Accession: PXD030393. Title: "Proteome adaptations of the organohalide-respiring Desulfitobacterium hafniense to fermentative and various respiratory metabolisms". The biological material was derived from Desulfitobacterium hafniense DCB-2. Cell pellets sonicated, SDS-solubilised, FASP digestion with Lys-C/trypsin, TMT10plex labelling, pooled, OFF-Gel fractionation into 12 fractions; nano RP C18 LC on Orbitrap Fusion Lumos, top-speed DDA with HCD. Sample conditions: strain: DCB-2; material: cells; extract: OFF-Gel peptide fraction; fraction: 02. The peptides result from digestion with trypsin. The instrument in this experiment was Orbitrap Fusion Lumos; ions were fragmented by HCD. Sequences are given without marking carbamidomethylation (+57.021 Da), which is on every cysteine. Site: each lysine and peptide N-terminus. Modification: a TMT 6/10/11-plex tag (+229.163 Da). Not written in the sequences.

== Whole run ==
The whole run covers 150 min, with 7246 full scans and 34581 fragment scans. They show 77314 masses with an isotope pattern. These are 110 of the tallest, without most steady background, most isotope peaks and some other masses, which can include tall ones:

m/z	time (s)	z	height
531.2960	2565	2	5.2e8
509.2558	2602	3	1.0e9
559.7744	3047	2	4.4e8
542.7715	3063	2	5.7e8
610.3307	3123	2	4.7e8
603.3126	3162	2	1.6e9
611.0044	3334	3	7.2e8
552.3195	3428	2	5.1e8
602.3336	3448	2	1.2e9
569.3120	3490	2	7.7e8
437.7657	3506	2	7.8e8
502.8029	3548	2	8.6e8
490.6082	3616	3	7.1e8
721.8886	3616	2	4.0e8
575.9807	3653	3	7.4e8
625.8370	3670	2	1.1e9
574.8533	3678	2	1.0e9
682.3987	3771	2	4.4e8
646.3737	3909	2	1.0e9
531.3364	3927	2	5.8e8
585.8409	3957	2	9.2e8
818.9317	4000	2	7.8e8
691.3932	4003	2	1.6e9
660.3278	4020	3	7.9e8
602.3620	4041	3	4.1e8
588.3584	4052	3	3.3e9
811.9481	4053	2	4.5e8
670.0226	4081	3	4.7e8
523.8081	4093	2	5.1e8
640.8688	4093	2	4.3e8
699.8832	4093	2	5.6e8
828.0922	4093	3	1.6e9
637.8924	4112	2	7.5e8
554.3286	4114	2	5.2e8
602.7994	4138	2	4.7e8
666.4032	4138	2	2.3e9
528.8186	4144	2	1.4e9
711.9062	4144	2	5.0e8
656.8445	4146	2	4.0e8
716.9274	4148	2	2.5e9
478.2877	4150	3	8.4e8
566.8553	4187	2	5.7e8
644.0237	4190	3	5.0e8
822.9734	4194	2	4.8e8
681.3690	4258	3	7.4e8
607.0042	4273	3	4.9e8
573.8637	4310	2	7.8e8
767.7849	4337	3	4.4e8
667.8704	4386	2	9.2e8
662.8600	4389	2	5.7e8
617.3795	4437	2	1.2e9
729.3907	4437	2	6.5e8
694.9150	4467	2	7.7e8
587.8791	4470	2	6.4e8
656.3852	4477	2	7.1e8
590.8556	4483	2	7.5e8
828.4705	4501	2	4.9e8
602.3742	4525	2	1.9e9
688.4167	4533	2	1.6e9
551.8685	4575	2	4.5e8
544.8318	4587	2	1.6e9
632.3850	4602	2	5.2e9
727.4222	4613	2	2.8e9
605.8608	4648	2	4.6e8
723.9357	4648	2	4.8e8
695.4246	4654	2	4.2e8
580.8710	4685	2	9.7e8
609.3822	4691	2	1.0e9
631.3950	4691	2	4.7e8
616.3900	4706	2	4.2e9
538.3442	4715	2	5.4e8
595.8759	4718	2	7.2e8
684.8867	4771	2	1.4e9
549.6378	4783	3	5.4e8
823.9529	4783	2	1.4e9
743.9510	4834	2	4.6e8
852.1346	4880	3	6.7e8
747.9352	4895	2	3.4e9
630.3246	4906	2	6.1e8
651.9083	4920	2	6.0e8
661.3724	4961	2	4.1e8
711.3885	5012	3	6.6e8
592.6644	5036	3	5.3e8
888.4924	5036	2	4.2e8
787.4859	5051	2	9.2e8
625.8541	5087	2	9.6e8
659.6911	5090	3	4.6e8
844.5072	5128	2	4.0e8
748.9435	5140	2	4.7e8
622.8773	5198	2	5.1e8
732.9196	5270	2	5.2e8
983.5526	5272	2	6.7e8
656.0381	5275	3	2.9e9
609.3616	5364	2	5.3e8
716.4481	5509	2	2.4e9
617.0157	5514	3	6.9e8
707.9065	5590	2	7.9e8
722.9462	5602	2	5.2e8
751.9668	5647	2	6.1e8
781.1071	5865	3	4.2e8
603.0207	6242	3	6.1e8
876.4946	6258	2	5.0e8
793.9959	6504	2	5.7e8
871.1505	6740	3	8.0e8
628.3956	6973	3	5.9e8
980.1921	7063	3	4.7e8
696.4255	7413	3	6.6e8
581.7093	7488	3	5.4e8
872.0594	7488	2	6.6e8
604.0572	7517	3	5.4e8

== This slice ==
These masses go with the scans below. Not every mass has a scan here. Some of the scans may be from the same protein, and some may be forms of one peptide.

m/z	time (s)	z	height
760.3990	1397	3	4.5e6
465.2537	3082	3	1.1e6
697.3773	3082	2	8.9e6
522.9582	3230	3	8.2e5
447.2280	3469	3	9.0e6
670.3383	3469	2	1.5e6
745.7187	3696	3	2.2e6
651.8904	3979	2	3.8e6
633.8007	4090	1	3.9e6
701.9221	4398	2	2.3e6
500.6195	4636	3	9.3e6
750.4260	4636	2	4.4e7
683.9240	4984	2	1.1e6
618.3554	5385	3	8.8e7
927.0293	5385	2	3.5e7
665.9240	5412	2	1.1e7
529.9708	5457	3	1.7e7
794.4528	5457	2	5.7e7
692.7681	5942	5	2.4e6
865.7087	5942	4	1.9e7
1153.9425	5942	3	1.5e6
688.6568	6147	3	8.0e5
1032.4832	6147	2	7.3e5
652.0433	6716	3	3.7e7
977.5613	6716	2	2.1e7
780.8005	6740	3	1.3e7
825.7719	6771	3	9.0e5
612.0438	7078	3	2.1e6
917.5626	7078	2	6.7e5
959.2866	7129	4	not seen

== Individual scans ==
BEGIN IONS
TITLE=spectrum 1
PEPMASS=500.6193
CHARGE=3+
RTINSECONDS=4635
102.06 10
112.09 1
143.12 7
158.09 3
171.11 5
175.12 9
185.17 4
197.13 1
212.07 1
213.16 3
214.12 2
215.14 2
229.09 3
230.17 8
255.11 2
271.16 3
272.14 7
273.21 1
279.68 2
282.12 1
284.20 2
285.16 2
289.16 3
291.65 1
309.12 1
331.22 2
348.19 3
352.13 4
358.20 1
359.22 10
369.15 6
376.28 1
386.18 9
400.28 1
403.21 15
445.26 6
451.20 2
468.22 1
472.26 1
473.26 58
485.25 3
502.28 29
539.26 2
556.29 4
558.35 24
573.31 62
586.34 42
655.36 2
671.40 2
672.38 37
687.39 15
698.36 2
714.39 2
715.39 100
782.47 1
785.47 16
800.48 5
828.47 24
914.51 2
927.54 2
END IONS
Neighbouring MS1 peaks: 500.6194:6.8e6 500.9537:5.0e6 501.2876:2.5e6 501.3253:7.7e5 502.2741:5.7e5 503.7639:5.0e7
Candidate peptides: {"ENIEIVAVNNR": "near certain"}
Fragment matches: b4 at 715.39; y5 at 573.31; b2 at 473.26; b3 at 586.34; y6 at 672.38; y4 at 502.28; b5 at 828.47; a3 at 558.35; y7 at 785.47; y3 at 403.21; a4 at 687.39; b1 at 359.22; imm(E) at 102.06; y3-NH3 at 386.18; y1 at 175.12; whole tag at 230.17; int VA-CO at 143.12; y2-NH3 at 272.14; a2 at 445.26; int VA at 171.11; a5 at 800.48; int IV-CO at 185.17; y5-NH3 at 556.29; y2 at 289.16; y1-NH3 at 158.09; y4-NH3 at 485.25; int NN at 229.09; int IV at 213.16; a1 at 331.22; y8 at 914.51; int VN at 214.12; y6-NH3 at 655.36; int IVA at 284.20; b6 at 927.54; int AVN at 285.16; b4-NH3 at 698.36; imm(R-NH3) at 112.09

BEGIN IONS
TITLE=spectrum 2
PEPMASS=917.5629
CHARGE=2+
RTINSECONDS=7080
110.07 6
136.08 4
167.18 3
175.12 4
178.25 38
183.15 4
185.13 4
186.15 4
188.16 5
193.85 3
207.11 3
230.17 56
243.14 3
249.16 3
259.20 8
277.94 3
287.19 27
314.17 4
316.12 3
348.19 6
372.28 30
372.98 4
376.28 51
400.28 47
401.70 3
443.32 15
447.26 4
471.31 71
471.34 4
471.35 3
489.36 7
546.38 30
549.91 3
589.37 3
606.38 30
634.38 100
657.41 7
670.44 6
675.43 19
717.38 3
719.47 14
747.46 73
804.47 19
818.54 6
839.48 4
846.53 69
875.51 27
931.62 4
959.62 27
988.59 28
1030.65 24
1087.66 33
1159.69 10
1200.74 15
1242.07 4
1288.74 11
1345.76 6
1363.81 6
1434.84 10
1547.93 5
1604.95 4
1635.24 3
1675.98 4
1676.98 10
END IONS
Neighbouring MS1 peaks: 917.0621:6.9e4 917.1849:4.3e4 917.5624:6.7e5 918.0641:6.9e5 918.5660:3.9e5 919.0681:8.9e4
Candidate peptides: {"GLAYIVLAEEGIK": "near certain"}
Fragment matches: b4 at 634.38; b5 at 747.46; b3 at 471.31; b6 at 846.53; whole tag at 230.17; y1 at 376.28; b2 at 400.28; y8 at 1087.66; a4 at 606.38; y3 at 546.38; a2 at 372.28; y7 at 988.59; y6 at 875.51; b7 at 959.62; b1 at 287.19; b8 at 1030.65; y5 at 804.47; y4 at 675.43; a3 at 443.32; y9 at 1200.74; a5 at 719.47; b10 at 1288.74; y11 at 1434.84; b9 at 1159.69; a1 at 259.20; y2 at 489.36; y4-H2O at 657.41; b11 at 1345.76; y10 at 1363.81; int LAY at 348.19; a6 at 818.54; y12 at 1547.93; a7 at 931.62; int AYIV at 447.26; int LAE at 314.17; imm(Y) at 136.08; int LA at 185.13; int EEG at 316.12; y2-H2O at 471.35

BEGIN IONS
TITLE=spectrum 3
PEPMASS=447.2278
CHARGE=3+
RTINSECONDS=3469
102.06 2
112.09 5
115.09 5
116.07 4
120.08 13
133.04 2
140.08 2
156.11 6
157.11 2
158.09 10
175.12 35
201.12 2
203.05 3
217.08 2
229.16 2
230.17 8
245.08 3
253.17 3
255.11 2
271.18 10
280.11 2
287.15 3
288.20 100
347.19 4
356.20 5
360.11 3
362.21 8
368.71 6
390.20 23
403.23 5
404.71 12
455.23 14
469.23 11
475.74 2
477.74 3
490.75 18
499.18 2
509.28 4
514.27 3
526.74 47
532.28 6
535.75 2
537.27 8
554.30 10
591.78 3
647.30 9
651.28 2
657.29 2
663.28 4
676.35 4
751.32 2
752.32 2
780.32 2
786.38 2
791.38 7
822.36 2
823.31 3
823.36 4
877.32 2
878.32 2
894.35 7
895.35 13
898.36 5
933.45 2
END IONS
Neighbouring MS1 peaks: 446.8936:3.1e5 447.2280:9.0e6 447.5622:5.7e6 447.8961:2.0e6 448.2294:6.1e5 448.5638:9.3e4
Candidate peptides: {"CFRDEDLR": "near certain"}
Fragment matches: y2 at 288.20; b6++ at 526.74; y1 at 175.12; b1 at 390.20; imm(F) at 120.08; b4++ at 404.71; b5++ at 469.23; y2-NH3 at 271.18; y1-NH3 at 158.09; y5 at 647.30; a1 at 362.21; b2 at 537.27; whole tag at 230.17; b4-NH3 at 791.38; y4 at 532.28; y3 at 403.23; imm(R-NH3) at 112.09; a2 at 509.28; b3++ at 347.19; b3-NH3 at 676.35; y4-H2O at 514.27; int DE at 245.08; int DED at 360.11; y7-NH3 at 933.45; y6-NH3 at 786.38; imm(E) at 102.06; int DE-CO at 217.08; y7++ at 475.74; imm(C(cam)) at 133.04; y1-H2O at 157.11

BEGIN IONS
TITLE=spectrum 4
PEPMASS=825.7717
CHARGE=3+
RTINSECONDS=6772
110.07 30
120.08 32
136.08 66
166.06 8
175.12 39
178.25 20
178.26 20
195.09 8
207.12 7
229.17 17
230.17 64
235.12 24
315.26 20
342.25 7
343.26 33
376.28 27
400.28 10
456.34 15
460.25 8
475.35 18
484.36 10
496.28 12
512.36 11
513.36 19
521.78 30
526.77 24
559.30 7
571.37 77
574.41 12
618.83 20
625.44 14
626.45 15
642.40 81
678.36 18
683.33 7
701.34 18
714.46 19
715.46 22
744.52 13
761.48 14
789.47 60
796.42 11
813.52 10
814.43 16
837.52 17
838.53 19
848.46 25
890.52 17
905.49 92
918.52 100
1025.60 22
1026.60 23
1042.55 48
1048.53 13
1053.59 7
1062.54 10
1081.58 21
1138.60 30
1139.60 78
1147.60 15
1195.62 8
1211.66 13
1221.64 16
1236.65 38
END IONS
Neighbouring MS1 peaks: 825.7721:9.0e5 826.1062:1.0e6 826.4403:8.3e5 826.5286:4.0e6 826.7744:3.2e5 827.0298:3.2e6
Candidate peptides: {"LLDAFEYGTPPHGGIAFGLDR": "near certain"}
Fragment matches: b6 at 918.52; y9 at 905.49; b4 at 642.40; y11 at 1139.60; b3 at 571.37; imm(Y) at 136.08; whole tag at 230.17; b5 at 789.47; y10 at 1042.55; y1 at 175.12; y12 at 1236.65; b1 at 343.26; imm(F) at 120.08; imm(H) at 110.07; y10++ at 521.78; b8 at 1138.60; y8 at 848.46; int PH at 235.12; b7 at 1081.58; a1 at 315.26; y12++ at 618.83; y6 at 678.36; a6 at 890.52; b9-H2O at 1221.64; b13++ at 814.43; b2 at 456.34; a5 at 761.48; int HG at 195.09; y4 at 460.25; a7 at 1053.59; int PH-CO at 207.12; int PPHGGI at 559.30

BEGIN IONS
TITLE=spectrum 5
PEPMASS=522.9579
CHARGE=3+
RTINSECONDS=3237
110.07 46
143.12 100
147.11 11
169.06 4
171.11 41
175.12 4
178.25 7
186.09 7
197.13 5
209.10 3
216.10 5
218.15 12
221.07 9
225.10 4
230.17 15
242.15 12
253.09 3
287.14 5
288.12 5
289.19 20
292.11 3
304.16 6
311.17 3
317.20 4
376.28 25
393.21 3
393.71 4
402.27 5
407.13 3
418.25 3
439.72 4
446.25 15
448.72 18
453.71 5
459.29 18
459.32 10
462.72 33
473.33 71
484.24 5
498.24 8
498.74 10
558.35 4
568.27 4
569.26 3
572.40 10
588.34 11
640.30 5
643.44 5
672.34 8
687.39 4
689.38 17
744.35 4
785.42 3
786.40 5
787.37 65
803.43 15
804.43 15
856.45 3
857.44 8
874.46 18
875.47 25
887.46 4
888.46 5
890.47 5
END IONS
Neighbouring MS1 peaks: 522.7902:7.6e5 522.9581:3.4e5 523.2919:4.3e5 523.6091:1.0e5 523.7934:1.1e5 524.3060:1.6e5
Candidate peptides: {"SEPQ[+0.9840]DHAVPK": "near certain"}
Fragment matches: y2 at 473.33; b5 at 787.37; imm(H) at 110.07; b6++ at 462.72; y1 at 376.28; whole tag at 230.17; b2 at 446.25; y3 at 572.40; b7++ at 498.24; b4 at 672.34; y4 at 643.44; b6-H2O++ at 453.71; b1 at 317.20; a2 at 418.25

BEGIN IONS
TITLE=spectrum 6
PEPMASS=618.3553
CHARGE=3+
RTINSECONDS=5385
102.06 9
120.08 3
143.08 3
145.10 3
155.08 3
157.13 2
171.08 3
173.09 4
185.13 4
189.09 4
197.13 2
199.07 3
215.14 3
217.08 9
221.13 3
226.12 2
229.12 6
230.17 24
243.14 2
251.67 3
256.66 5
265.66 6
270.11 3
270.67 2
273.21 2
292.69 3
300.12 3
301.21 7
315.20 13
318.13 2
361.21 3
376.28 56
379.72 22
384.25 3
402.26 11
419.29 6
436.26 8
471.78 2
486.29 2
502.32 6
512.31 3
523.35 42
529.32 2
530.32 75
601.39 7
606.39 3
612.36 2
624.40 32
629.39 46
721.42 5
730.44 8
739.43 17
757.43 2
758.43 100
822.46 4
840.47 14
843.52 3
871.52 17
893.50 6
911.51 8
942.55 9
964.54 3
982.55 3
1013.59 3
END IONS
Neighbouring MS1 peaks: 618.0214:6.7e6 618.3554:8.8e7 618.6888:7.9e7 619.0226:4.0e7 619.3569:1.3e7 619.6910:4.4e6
Candidate peptides: {"ATQVELAATDTFK": "near certain"}
Fragment matches: b5 at 758.43; b3 at 530.32; y1 at 376.28; b4 at 629.39; y2 at 523.35; y3 at 624.40; whole tag at 230.17; y4 at 739.43; b6 at 871.52; y5 at 840.47; b2 at 402.26; b7 at 942.55; imm(E) at 102.06; int TD at 217.08; a5 at 730.44; y6 at 911.51; a4 at 601.39; b1 at 301.21; a3 at 502.32; int VE at 229.12; y6-H2O at 893.50; y4-H2O at 721.42; int LA at 185.13; y5-H2O at 822.46; int AT at 173.09; int TD-CO at 189.09; y7-H2O at 964.54; b3-H2O at 512.31; imm(F) at 120.08; int TDT-H2O at 300.12; y4-H2O++ at 361.21; y7 at 982.55; b8 at 1013.59; y3-H2O at 606.39; int TD-H2O at 199.07; int AT-CO at 145.10; int EL-CO at 215.14; int AT-H2O at 155.08; int AA at 143.08; b2-H2O at 384.25; a6 at 843.52; int LA-CO at 157.13; int EL at 243.14; int TDT at 318.13; a1 at 273.21; b4-NH3 at 612.36

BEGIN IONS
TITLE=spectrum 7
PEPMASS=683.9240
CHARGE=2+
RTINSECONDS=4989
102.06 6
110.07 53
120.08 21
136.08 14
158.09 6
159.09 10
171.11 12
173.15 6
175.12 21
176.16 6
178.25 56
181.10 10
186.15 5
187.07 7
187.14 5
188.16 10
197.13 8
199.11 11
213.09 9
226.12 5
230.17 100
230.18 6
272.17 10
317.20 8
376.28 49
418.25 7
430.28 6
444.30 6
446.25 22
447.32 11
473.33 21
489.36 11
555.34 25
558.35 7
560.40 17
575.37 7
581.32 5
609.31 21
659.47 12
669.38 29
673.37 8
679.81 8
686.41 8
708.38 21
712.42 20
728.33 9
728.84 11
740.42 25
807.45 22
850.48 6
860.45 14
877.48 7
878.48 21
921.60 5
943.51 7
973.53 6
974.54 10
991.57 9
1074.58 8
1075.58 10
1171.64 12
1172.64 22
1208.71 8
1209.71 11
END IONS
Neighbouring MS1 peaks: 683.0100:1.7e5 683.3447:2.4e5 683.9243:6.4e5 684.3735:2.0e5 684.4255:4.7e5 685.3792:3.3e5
Candidate peptides: {"SEYVVAIK": "near certain"}
Fragment matches: whole tag at 230.17; y1 at 376.28; b5 at 807.45; b2 at 446.25; b4 at 708.38; b3 at 609.31; b6 at 878.48; y3 at 560.40; imm(Y) at 136.08; y4 at 659.47; y2 at 489.36; b7 at 991.57; b1 at 317.20; a2 at 418.25; imm(E) at 102.06; a3 at 581.32; y6 at 921.60

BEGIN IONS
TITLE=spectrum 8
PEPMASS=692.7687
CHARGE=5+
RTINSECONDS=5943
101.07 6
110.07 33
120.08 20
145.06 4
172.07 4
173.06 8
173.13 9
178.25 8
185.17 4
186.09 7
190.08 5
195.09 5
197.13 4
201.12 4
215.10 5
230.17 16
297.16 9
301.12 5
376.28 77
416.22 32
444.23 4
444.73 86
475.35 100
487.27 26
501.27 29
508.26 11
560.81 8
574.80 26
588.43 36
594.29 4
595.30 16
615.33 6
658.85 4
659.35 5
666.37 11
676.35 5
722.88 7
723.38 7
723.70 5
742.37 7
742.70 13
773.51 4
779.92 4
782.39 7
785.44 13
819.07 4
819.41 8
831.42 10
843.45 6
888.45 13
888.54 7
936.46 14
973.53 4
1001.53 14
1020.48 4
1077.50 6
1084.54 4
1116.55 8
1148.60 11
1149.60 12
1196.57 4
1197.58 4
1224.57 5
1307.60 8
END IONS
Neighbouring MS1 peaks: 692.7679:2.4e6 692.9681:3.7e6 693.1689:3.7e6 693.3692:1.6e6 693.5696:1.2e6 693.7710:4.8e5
Candidate peptides: {"YDSVHGIFPAQIQHTEDGFTVDGQLVK": "near certain"}
Fragment matches: y2 at 475.35; b6++ at 444.73; y1 at 376.28; y3 at 588.43; imm(H) at 110.07; b5++ at 416.22; b7++ at 501.27; b8++ at 574.80; imm(F) at 120.08; whole tag at 230.17; b3 at 595.30; b7 at 1001.53; b6 at 888.45; b18+++ 13C at 742.70; b8 13C at 1149.60; b8 at 1148.60; b2 at 508.26; b5 at 831.42; int PAQ at 297.16; int TV-CO at 173.13; int DG at 173.06; b11++ 13C at 723.38; int GQ at 186.09; b18+++ at 742.37; b11++ at 722.88; y6 at 888.54; b13++ at 843.45; imm(Q) at 101.07; int VD at 215.10; int DGQ at 301.12; b4-H2O at 676.35; int HG at 195.09; b10++ 13C at 659.35; b10++ at 658.85; int DG-CO at 145.06; b17++ at 1084.54; int TV at 201.12; a7 at 973.53; int FPAQ at 444.23; y5 at 773.51

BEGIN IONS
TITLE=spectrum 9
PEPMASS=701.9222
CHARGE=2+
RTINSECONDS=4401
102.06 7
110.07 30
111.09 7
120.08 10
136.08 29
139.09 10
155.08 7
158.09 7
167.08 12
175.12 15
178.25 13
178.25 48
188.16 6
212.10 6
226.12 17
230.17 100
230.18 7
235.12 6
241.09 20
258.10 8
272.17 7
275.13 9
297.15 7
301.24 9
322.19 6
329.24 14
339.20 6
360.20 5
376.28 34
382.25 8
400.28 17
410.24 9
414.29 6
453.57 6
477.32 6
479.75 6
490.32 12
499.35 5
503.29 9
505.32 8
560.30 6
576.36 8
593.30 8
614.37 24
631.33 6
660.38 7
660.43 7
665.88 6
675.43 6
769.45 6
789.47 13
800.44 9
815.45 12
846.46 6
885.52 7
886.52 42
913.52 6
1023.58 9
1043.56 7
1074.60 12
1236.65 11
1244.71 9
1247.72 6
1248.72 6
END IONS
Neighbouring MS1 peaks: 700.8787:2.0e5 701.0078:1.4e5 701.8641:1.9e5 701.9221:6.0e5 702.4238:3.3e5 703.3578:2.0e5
Candidate peptides: {"VAVDEGINK": "near certain"}
Fragment matches: whole tag at 230.17; y1 at 376.28; b4 at 614.37; b2 at 400.28; b1 at 329.24; y5 at 789.47; y2 at 490.32; y8 at 1074.60; a1 at 301.24; b6 at 800.44; y4 at 660.43; imm(E) at 102.06; b7 at 913.52; b3 at 499.35

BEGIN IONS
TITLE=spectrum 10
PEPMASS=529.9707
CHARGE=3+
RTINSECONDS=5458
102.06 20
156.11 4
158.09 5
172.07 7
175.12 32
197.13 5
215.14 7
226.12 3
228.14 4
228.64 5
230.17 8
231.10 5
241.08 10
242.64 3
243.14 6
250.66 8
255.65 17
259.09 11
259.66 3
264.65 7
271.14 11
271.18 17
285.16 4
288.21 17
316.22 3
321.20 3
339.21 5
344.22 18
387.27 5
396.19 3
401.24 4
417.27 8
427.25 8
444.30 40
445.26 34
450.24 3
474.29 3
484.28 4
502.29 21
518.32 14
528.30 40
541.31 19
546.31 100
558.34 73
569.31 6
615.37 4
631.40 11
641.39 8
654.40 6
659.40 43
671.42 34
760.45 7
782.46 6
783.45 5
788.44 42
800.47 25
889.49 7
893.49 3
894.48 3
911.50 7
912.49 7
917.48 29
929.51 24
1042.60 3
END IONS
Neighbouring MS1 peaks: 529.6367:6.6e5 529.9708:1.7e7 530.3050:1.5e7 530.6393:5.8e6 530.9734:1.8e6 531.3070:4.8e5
Candidate peptides: {"NTTIEELNGVLR": "near certain"}
Fragment matches: b3 at 546.31; y5 at 558.34; b4 at 659.40; b5 at 788.44; y4 at 444.30; b3-H2O at 528.30; b2 at 445.26; y6 at 671.42; y1 at 175.12; b6 at 917.48; y7 at 800.47; y8 at 929.51; imm(E) at 102.06; y5-NH3 at 541.31; b1 at 344.22; y2-NH3 at 271.18; y2 at 288.21; a3 at 518.32; a4 at 631.40; int EE at 259.09; int NGV at 271.14; int EE-H2O at 241.08; whole tag at 230.17; b4-H2O at 641.39; a2 at 417.27; b2-H2O at 427.25; y8-H2O at 911.50; int NG at 172.07; int TI at 215.14; a6 at 889.49; a5 at 760.45; y7-H2O at 782.46; y6-NH3 at 654.40; int IE at 243.14; y3 at 387.27; y1-NH3 at 158.09; int EE-CO at 231.10; y7-NH3 at 783.45; int TI-H2O at 197.13; int LNG at 285.16; int LN at 228.14; a1 at 316.22; y9 at 1042.60

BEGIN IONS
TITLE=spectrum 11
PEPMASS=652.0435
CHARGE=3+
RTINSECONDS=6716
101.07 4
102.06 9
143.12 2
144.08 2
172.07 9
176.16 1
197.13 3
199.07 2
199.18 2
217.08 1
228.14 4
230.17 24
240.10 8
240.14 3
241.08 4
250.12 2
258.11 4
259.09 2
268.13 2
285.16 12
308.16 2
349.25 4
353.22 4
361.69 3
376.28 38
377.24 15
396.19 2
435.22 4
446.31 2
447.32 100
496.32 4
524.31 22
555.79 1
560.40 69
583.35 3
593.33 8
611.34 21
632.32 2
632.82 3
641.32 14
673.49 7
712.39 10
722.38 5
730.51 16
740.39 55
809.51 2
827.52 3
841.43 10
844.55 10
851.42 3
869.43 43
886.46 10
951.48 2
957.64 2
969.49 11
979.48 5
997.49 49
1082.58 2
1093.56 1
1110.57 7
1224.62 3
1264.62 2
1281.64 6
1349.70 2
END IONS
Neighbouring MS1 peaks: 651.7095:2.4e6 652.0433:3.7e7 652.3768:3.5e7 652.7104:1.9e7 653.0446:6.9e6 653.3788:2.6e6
Candidate peptides: {"FFSEEQLNGLIAK": "near certain"}
Fragment matches: y2 at 447.32; y3 at 560.40; b4 at 740.39; b6 at 997.49; b5 at 869.43; y1 at 376.28; whole tag at 230.17; b2 at 524.31; b3 at 611.34; y5 at 730.51; b1 at 377.24; int LNG at 285.16; a6 at 969.49; y6 at 844.55; a5 at 841.43; a4 at 712.39; int NG at 172.07; imm(E) at 102.06; b3-H2O at 593.33; int EQ-H2O at 240.10; b7 at 1110.57; y4 at 673.49; b9 at 1281.64; b4-H2O at 722.38; b6-H2O at 979.48; a1 at 349.25; int LN at 228.14; int EE-H2O at 241.08; imm(Q) at 101.07; a2 at 496.32; int EQ at 258.11; y6-NH3 at 827.52; a3 at 583.35; b8 at 1224.62; b5-H2O at 851.42; int EE at 259.09; int NG-CO at 144.08; int SE-H2O at 199.07; b9-NH3 at 1264.62; y7 at 957.64; a7 at 1082.58; int SE at 217.08

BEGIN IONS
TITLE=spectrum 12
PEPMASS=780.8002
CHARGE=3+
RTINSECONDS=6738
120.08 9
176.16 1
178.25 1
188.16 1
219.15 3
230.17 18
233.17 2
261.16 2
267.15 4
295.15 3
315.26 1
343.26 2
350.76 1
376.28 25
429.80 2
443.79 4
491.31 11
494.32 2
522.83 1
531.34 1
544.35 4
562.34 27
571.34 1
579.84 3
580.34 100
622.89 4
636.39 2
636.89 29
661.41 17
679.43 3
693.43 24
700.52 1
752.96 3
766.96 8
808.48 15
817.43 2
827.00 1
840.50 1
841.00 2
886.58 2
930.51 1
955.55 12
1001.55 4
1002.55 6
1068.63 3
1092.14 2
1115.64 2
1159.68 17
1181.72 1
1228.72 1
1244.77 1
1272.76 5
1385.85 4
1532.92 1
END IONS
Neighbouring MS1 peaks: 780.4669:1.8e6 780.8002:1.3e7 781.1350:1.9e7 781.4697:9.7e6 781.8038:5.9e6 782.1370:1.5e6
Candidate peptides: {"LKGETGDILFFVADK": "near certain"}
Fragment matches: b7++ at 580.34; b8++ at 636.89; y3 at 562.34; y1 at 376.28; b9++ at 693.43; whole tag at 230.17; y4 at 661.41; b7 at 1159.68; y5 at 808.48; y6 at 955.55; y2 at 491.31; imm(F) at 120.08; b10++ at 766.96; b8 at 1272.76; b4++ at 443.79; b9 at 1385.85; int FF-CO at 267.15; y7 at 1068.63; int FF at 295.15; int LF at 261.16; b1 at 343.26; b11++ 13C at 841.00; b5++ at 494.32; b4 at 886.58; int LF-CO at 233.17; a1 at 315.26; b6++ at 522.83; b2 at 700.52; b11++ at 840.50; y8 at 1181.72; b7-H2O++ at 571.34; b10 at 1532.92; b2++ at 350.76; a8 at 1244.77

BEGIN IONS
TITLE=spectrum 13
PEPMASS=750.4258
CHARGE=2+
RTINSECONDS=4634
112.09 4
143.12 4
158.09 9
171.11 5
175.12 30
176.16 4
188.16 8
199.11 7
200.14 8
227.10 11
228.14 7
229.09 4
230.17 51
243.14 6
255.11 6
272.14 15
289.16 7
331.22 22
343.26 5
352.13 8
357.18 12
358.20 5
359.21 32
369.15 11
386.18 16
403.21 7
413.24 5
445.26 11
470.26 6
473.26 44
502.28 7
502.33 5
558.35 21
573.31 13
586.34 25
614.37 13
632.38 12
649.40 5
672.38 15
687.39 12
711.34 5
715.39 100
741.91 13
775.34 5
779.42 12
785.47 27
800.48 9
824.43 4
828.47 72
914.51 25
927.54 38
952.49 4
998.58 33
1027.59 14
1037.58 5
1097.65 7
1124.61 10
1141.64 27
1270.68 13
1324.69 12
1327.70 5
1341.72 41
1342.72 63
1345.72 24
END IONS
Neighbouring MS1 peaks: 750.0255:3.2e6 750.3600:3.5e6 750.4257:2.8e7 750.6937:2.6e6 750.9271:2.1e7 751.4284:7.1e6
Same neutral mass as scan 1, at another charge and at about the same time. Shared peaks include that scan's y1, y2, y3, y4, y5, y6, y7 and y8.
Candidate peptides: {"ENIEIVAVNNR": "near certain"}
Fragment matches: b4 at 715.39; b5 at 828.47; whole tag at 230.17; b2 at 473.26; b6 at 927.54; b7 at 998.58; b1 at 359.21; y1 at 175.12; y7 at 785.47; y10 at 1141.64; b3 at 586.34; y8 at 914.51; a1 at 331.22; a3 at 558.35; y3-NH3 at 386.18; y2-NH3 at 272.14; y6 at 672.38; y9 at 1027.59; parent-NH3++ at 741.91; y5 at 573.31; int NIE at 357.18; a4 at 687.39; a2 at 445.26; y10-NH3 at 1124.61; y1-NH3 at 158.09; a5 at 800.48; int NI-CO at 200.14; y4 at 502.28; int NI at 228.14; y3 at 403.21; y2 at 289.16; b8 at 1097.65; int IE at 243.14; int NIEI at 470.26; int VA at 171.11; int EIVA at 413.24; int VA-CO at 143.12; int NN at 229.09; imm(R-NH3) at 112.09

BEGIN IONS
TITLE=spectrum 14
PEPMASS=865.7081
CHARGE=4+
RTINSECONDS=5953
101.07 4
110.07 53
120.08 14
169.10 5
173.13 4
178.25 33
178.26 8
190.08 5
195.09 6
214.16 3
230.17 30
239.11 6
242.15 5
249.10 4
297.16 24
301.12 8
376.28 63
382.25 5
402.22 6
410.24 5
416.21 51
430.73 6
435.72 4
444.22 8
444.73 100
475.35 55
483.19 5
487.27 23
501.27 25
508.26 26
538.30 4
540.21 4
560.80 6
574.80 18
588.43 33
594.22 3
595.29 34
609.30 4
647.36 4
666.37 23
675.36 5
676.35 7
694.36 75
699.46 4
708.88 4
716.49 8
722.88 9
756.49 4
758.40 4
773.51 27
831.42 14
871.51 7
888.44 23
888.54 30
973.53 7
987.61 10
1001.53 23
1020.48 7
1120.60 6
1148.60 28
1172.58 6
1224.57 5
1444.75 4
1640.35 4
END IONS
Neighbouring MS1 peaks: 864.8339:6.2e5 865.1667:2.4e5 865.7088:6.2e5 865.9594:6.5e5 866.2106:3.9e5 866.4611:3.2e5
The same neutral mass as scan 8, at another charge and at about the same time. Recurring here: scan 8's b8, b8++, b11++, y1, y2, y3, y5 and y6.
Candidate peptides: {"YDSVHGIFPAQIQHTEDGFTVDGQLVK": "near certain"}
Fragment matches: b6++ at 444.73; b4 at 694.36; y1 at 376.28; y2 at 475.35; imm(H) at 110.07; b5++ at 416.21; b3 at 595.29; y3 at 588.43; y6 at 888.54; whole tag at 230.17; b8 at 1148.60; y5 at 773.51; b2 at 508.26; b7++ at 501.27; int PAQ at 297.16; a4 at 666.37; b6 at 888.44; b7 at 1001.53; b8++ at 574.80; imm(F) at 120.08; b5 at 831.42; y7 at 987.61; b11++ at 722.88; int DGQ at 301.12; y4 at 716.49; int FPAQ at 444.22; a7 at 973.53; b4-H2O at 676.35; y6-NH3 at 871.51; int HG at 195.09; a8 at 1120.60; int HT at 239.11; int PAQIQH at 675.36; int QI at 242.15; int HTED at 483.19; int PAQI at 410.24; int PA at 169.10; imm(Q) at 101.07; int PAQIQ at 538.30; y4-NH3 at 699.46; b6-H2O++ at 435.72; b11 at 1444.75; y5-NH3 at 756.49; int QI-CO at 214.16

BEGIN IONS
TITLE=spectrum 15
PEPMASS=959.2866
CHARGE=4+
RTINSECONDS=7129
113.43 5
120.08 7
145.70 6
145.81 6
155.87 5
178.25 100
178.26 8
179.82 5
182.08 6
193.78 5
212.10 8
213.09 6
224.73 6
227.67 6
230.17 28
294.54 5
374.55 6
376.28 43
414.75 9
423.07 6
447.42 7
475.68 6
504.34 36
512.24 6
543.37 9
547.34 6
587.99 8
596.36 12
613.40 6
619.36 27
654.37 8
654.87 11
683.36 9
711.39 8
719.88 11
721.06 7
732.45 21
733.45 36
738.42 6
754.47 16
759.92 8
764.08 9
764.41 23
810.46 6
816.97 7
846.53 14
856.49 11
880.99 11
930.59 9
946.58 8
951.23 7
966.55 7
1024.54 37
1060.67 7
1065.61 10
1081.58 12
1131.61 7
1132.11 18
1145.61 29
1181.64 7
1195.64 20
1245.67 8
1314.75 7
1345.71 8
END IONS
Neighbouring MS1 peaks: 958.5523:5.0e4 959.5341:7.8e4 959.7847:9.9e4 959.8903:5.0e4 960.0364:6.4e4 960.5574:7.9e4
Candidate peptides: {"VRPRPEGATNPNLETGEIEVVAESLTILN[+0.9840]GAK": "very likely"}
Fragment matches: y1 at 376.28; b17++ at 1024.54; y3 at 504.34; b19++ at 1145.61; whole tag at 230.17; y4 at 619.36; b19+++ 13C at 764.41; y5 at 732.45; b14++ at 880.99; b10++ 13C at 654.87; b19+++ at 764.08; b17+++ at 683.36; y6-NH3++ at 414.75; b10++ at 654.37; y7 at 946.58; b12++ at 759.92; b18+++ at 721.06

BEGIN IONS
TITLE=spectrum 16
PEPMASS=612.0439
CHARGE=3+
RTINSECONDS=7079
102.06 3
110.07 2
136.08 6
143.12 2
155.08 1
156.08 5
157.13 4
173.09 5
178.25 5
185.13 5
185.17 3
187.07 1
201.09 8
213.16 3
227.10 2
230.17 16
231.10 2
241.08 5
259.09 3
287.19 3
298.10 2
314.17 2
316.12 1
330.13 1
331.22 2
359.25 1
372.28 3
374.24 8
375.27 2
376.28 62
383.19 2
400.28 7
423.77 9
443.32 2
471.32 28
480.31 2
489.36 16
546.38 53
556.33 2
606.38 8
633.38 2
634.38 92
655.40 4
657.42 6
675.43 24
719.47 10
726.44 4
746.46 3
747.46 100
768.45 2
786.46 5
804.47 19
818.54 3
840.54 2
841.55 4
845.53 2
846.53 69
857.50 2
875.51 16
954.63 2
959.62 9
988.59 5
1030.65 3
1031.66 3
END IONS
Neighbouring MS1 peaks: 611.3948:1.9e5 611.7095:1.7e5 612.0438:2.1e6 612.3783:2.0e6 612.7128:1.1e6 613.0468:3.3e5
The same neutral mass as scan 2, in a different charge state and at about the same time. Recurring here: that scan's b8, y1, y2, y3, y4, y5, y6 and y7.
Candidate peptides: {"GLAYIVLAEEGIK": "near certain"}
Fragment matches: b5 at 747.46; b4 at 634.38; b6 at 846.53; y1 at 376.28; y3 at 546.38; b3 at 471.32; y4 at 675.43; y5 at 804.47; whole tag at 230.17; y6 at 875.51; y2 at 489.36; a5 at 719.47; b7 at 959.62; int AE at 201.09; a4 at 606.38; b2 at 400.28; y4-H2O at 657.42; imm(Y) at 136.08; y7 at 988.59; int LA at 185.13; y5-H2O at 786.46; int EE-H2O at 241.08; int AE-CO at 173.09; int LA-CO at 157.13; int IV at 213.16; b8 13C at 1031.66; int EE at 259.09; int IV-CO at 185.17; b8 at 1030.65; a6 at 818.54; imm(E) at 102.06; a2 at 372.28; b1 at 287.19; a3 at 443.32; int LAE at 314.17; y6-H2O at 857.50; int EE-CO at 231.10; int EEG-H2O at 298.10; int EG at 187.07; int AEE at 330.13; y1-NH3 at 359.25; int EEG at 316.12

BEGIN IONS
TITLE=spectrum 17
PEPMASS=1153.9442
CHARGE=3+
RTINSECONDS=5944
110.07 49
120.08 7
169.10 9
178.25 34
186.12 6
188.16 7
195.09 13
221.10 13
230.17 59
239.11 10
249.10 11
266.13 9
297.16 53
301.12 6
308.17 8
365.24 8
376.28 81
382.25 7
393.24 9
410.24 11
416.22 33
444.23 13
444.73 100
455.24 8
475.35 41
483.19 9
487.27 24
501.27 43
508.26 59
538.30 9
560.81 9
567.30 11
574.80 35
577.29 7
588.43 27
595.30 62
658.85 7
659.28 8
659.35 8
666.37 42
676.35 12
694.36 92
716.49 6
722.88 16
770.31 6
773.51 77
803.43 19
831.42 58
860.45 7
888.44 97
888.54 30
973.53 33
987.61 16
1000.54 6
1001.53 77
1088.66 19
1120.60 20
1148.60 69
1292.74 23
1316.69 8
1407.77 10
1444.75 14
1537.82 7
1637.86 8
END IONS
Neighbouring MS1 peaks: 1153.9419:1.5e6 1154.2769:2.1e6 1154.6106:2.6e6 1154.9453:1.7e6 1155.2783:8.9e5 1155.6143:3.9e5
Same neutral mass as scan 8, at another charge and at about the same time. Shared peaks include scan 8's b8++, b10++, b11++, y1, y2, y3, y5 and y6.
Candidate peptides: {"YDSVHGIFPAQIQHTEDGFTVDGQLVK": "near certain"}
Fragment matches: b6++ at 444.73; b6 at 888.44; b4 at 694.36; y1 at 376.28; b7 at 1001.53; y5 at 773.51; b8 at 1148.60; b3 at 595.30; whole tag at 230.17; b2 at 508.26; b5 at 831.42; int PAQ at 297.16; imm(H) at 110.07; b7++ at 501.27; a4 at 666.37; y2 at 475.35; b8++ at 574.80; b5++ at 416.22; a7 at 973.53; y6 at 888.54; y3 at 588.43; y10 at 1292.74; a8 at 1120.60; a5 at 803.43; y8 at 1088.66; y7 at 987.61; b11++ at 722.88; b11 at 1444.75; int HG at 195.09; int HT-H2O at 221.10; int FPAQ at 444.23; b4-H2O at 676.35; a3 at 567.30; int PAQI at 410.24; int HT at 239.11; y11 at 1407.77; b1 at 393.24; int PA at 169.10; int PAQIQ at 538.30; int QH at 266.13; int HTED at 483.19; a1 at 365.24; y13 at 1637.86; int HGI at 308.17; int HGIF at 455.24; b10++ 13C at 659.35; b10 at 1316.69; imm(F) at 120.08; a6 at 860.45; b10++ at 658.85; b3-H2O at 577.29; int DGQ at 301.12; y4 at 716.49

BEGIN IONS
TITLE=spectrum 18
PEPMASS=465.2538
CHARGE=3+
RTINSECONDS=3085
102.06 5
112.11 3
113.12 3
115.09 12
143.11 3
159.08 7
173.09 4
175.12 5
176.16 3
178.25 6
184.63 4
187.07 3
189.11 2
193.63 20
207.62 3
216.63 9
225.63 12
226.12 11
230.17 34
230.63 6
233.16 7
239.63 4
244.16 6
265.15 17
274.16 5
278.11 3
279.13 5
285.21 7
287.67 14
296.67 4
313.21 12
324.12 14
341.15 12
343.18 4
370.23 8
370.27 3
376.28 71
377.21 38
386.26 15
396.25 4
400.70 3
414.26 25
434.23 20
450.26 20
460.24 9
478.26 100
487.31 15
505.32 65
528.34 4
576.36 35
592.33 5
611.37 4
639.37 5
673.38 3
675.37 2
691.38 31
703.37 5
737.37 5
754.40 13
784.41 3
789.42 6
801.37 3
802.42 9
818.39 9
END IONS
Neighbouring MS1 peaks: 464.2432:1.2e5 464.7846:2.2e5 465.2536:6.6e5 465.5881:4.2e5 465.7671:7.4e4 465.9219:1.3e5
Candidate peptides: {"M[+15.9949]TPQDAEK": "near certain"}
Fragment matches: b2 at 478.26; y1 at 376.28; y2 at 505.32; b1 at 377.21; y3 at 576.36; whole tag at 230.17; y4 at 691.38; b2-CH4SO at 414.26; a2 at 450.26; y2-H2O at 487.31; b5-CH4SO at 754.40; int PQD at 341.15; int PQ at 226.12; b2-H2O at 460.24; y5-NH3 at 802.42; b5 at 818.39; int DA-CO at 159.08; y2-H2O++ at 244.16; b4 at 703.37; b4-CH4SO at 639.37; imm(E) at 102.06; int DA at 187.07; b5-NH3 at 801.37; y4-H2O at 673.38; a4 at 675.37

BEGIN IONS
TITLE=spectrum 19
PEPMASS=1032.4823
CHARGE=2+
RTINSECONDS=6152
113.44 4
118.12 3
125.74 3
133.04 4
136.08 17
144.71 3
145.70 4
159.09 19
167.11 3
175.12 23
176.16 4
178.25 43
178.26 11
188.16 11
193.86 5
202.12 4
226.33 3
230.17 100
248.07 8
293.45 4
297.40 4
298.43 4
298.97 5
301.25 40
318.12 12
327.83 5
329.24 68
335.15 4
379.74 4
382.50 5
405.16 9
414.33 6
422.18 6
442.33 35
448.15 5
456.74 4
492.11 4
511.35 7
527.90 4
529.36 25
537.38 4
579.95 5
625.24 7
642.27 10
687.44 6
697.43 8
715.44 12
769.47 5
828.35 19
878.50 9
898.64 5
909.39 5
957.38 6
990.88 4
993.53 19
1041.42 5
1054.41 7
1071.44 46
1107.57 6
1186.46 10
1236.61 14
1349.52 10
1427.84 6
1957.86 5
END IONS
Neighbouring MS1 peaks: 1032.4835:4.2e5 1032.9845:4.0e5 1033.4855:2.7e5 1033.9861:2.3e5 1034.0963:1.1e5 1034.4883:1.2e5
Candidate peptides: {"VISWYDNEWGYSCR": "near certain"}
Fragment matches: whole tag at 230.17; b1 at 329.24; y8 at 1071.44; a1 at 301.25; b2 at 442.33; b3 at 529.36; y1 at 175.12; imm(W) at 159.09; y6 at 828.35; b6 at 993.53; imm(Y) at 136.08; b8 at 1236.61; y2-NH3 at 318.12; b4 at 715.44; y5 at 642.27; y9 at 1186.46; y10 at 1349.52; y3-NH3 at 405.16; b5 at 878.50; b4-H2O at 697.43; int SC at 248.07; y5-NH3 at 625.24; y8-NH3 at 1054.41; b3-H2O at 511.35; a4 at 687.44; b7 at 1107.57; a2 at 414.33; y3 at 422.18; y7 at 957.38; y2 at 335.15; imm(C(cam)) at 133.04

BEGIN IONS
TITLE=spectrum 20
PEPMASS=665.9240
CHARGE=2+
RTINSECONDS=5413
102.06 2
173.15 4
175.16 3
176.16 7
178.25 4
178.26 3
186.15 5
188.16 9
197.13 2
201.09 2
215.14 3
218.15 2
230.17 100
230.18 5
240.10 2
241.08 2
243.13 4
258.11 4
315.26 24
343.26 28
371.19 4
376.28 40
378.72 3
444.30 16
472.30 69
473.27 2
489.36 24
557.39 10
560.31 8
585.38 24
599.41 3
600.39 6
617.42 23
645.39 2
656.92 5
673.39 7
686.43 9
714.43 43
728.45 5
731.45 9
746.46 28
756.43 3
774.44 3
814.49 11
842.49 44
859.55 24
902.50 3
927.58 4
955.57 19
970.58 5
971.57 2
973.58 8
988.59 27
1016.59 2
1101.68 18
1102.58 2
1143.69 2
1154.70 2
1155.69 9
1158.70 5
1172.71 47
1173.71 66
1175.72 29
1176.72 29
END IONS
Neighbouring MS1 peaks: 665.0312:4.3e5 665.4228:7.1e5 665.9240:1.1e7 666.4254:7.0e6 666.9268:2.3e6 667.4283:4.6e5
Candidate peptides: {"LEIEQLK": "near certain"}
Fragment matches: whole tag at 230.17; b2 at 472.30; b5 at 842.49; b4 at 714.43; y1 at 376.28; y4 at 746.46; b1 at 343.26; y6 at 988.59; y2 at 489.36; a1 at 315.26; b3 at 585.38; y5 at 859.55; y3 at 617.42; b6 at 955.57; a2 at 444.30; a5 at 814.49; a3 at 557.39; a4 at 686.43; y3-NH3 at 600.39; parent-H2O++ at 656.92; y6-H2O at 970.58; y4-H2O at 728.45; a6 at 927.58; int EI at 243.13; int EQ at 258.11; int IEQ at 371.19; int EI-CO at 215.14; y3-H2O at 599.41; int EQ-H2O at 240.10; imm(E) at 102.06; y6-NH3 at 971.57

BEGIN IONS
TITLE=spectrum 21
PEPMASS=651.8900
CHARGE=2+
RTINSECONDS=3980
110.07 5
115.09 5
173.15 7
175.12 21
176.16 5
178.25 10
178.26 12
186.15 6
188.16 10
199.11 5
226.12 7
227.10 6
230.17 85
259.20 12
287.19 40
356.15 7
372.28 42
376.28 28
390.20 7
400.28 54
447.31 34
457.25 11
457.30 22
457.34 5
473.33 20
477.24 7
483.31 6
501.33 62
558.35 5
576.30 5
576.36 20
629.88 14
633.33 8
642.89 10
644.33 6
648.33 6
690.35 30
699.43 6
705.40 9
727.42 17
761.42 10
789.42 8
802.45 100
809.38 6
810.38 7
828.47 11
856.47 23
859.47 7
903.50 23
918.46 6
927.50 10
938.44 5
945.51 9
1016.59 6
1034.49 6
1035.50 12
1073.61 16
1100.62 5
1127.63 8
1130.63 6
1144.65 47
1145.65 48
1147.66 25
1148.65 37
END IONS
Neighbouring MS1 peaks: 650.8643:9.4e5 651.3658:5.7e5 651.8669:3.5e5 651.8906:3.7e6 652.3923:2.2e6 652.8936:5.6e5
Candidate peptides: {"GLTPEEAK": "near certain"}
Fragment matches: y5 at 802.45; whole tag at 230.17; b3 at 501.33; b2 at 400.28; a2 at 372.28; b1 at 287.19; y2 at 447.31; y1 at 376.28; b6 at 856.47; y6 at 903.50; y3 at 576.36; a3 at 473.33; b5 at 727.42; a1 at 259.20; a6 at 828.47; b7 at 927.50; parent-H2O++ at 642.89; y4 at 705.40; int PEE at 356.15; a5 at 699.43; int PE at 227.10; b3-H2O at 483.31; y7 at 1016.59; y3-H2O at 558.35; int TP at 199.11

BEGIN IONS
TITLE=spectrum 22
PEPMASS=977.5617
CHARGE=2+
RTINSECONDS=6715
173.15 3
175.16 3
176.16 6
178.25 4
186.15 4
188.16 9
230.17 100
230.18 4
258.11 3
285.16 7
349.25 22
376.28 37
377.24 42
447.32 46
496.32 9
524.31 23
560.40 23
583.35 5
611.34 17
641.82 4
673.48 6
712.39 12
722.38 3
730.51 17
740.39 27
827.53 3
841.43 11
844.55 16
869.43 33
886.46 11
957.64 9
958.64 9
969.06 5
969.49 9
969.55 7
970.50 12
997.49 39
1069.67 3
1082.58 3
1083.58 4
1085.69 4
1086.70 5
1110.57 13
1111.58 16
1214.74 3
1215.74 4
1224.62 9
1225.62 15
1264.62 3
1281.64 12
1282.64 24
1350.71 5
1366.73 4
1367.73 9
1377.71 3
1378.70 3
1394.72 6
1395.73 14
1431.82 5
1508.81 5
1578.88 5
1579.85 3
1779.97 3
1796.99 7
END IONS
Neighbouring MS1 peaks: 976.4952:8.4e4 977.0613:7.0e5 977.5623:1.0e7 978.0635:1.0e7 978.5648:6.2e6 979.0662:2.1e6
The same neutral mass as scan 11, at another charge and at about the same time. Recurring here: scan 11's b9, y1, y2, y3, y4, y5, y6 and y7.
Candidate peptides: {"FFSEEQLNGLIAK": "near certain"}
Fragment matches: whole tag at 230.17; y2 at 447.32; b1 at 377.24; b6 at 997.49; y1 at 376.28; b5 at 869.43; b4 at 740.39; b2 at 524.31; y3 at 560.40; a1 at 349.25; b3 at 611.34; y5 at 730.51; b7 13C at 1111.58; y6 at 844.55; b7 at 1110.57; a4 at 712.39; b9 at 1281.64; a5 at 841.43; a6 at 969.49; a2 at 496.32; y7 13C at 958.64; b8 at 1224.62; y7 at 957.64; int LNG at 285.16; y4 at 673.48; b10 at 1394.72; a3 at 583.35; y8 13C at 1086.70; y8 at 1085.69; a7 13C at 1083.58; y9 13C at 1215.74; a10 at 1366.73; a7 at 1082.58; b4-H2O at 722.38; b10-NH3 13C at 1378.70; y9 at 1214.74; b9-NH3 at 1264.62; b10-NH3 at 1377.71; y6-NH3 at 827.53; int EQ at 258.11

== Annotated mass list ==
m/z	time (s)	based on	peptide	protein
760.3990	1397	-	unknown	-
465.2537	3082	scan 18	M[+15.9949]TPQDAEK	Phosphate propanoyltransferase (B8FT28)
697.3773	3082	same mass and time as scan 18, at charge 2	M[+15.9949]TPQDAEK	Phosphate propanoyltransferase (B8FT28)
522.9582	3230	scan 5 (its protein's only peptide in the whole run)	SEPQ[+0.9840]DHAVPK	Lipopolysaccharide assembly protein A domain-containing protein (B8FVN7) (rests on one peptide)
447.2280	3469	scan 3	CFRDEDLR	aspS
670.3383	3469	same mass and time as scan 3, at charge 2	CFRDEDLR	aspS
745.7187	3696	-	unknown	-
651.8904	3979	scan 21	GLTPEEAK	aspS
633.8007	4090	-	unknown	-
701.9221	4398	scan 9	VAVDEGINK	Uncharacterized protein (B8FXP9)
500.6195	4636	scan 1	ENIEIVAVNNR	Glyceraldehyde-3-phosphate dehydrogenase (B8FX86)
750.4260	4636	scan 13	ENIEIVAVNNR	Glyceraldehyde-3-phosphate dehydrogenase (B8FX86)
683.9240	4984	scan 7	SEYVVAIK	aspS
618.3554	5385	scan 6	ATQVELAATDTFK	Phosphate propanoyltransferase (B8FT28)
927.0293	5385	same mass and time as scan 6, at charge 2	ATQVELAATDTFK	Phosphate propanoyltransferase (B8FT28)
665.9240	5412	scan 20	LEIEQLK	Uncharacterized protein (B8FXP9)
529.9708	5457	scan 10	NTTIEELNGVLR	Glyceraldehyde-3-phosphate dehydrogenase (B8FX86)
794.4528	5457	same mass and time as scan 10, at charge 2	NTTIEELNGVLR	Glyceraldehyde-3-phosphate dehydrogenase (B8FX86)
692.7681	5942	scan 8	YDSVHGIFPAQIQHTEDGFTVDGQLVK	Glyceraldehyde-3-phosphate dehydrogenase (B8FX86)
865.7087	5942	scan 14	YDSVHGIFPAQIQHTEDGFTVDGQLVK	Glyceraldehyde-3-phosphate dehydrogenase (B8FX86)
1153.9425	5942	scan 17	YDSVHGIFPAQIQHTEDGFTVDGQLVK	Glyceraldehyde-3-phosphate dehydrogenase (B8FX86)
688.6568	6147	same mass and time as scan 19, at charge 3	VISWYDNEWGYSCR	Glyceraldehyde-3-phosphate dehydrogenase (B8FX86)
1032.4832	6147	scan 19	VISWYDNEWGYSCR	Glyceraldehyde-3-phosphate dehydrogenase (B8FX86)
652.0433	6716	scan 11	FFSEEQLNGLIAK	aspS
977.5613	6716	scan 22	FFSEEQLNGLIAK	aspS
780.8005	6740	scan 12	LKGETGDILFFVADK	aspS
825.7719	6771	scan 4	LLDAFEYGTPPHGGIAFGLDR	aspS
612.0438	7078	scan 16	GLAYIVLAEEGIK	aspS
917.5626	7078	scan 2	GLAYIVLAEEGIK	aspS
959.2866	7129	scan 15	VRPRPEGATNPNLETGEIEVVAESLTILN[+0.9840]GAK	aspS

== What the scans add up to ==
- Scans 1, 8, 10, 13, 14, 17 and 19: 4 peptides of Glyceraldehyde-3-phosphate dehydrogenase (Dhaf_2781, B8FX86). These scans cover residues 25-35, 47-73, 251-262 and 309-322 of its 334 residues.
- Scans 2, 3, 4, 7, 11, 12, 15, 16, 21 and 22: 8 peptides of Aspartate--tRNA(Asp/Asn) ligase (aspS, B8FQR6). These scans cover residues 68-75, 78-109, 220-227, 353-365, 371-398, 505-512 and 518-538 of its 592 residues.
- Scans 6 and 18: 2 peptides of Phosphate propanoyltransferase (Dhaf_4034, B8FT28). These scans cover residues 71-83 and 126-133 of its 192 residues.
- Scans 9 and 20: 2 peptides of Uncharacterized protein (Dhaf_4653, B8FXP9). These scans cover residues 37-43 and 179-187 of its 212 residues.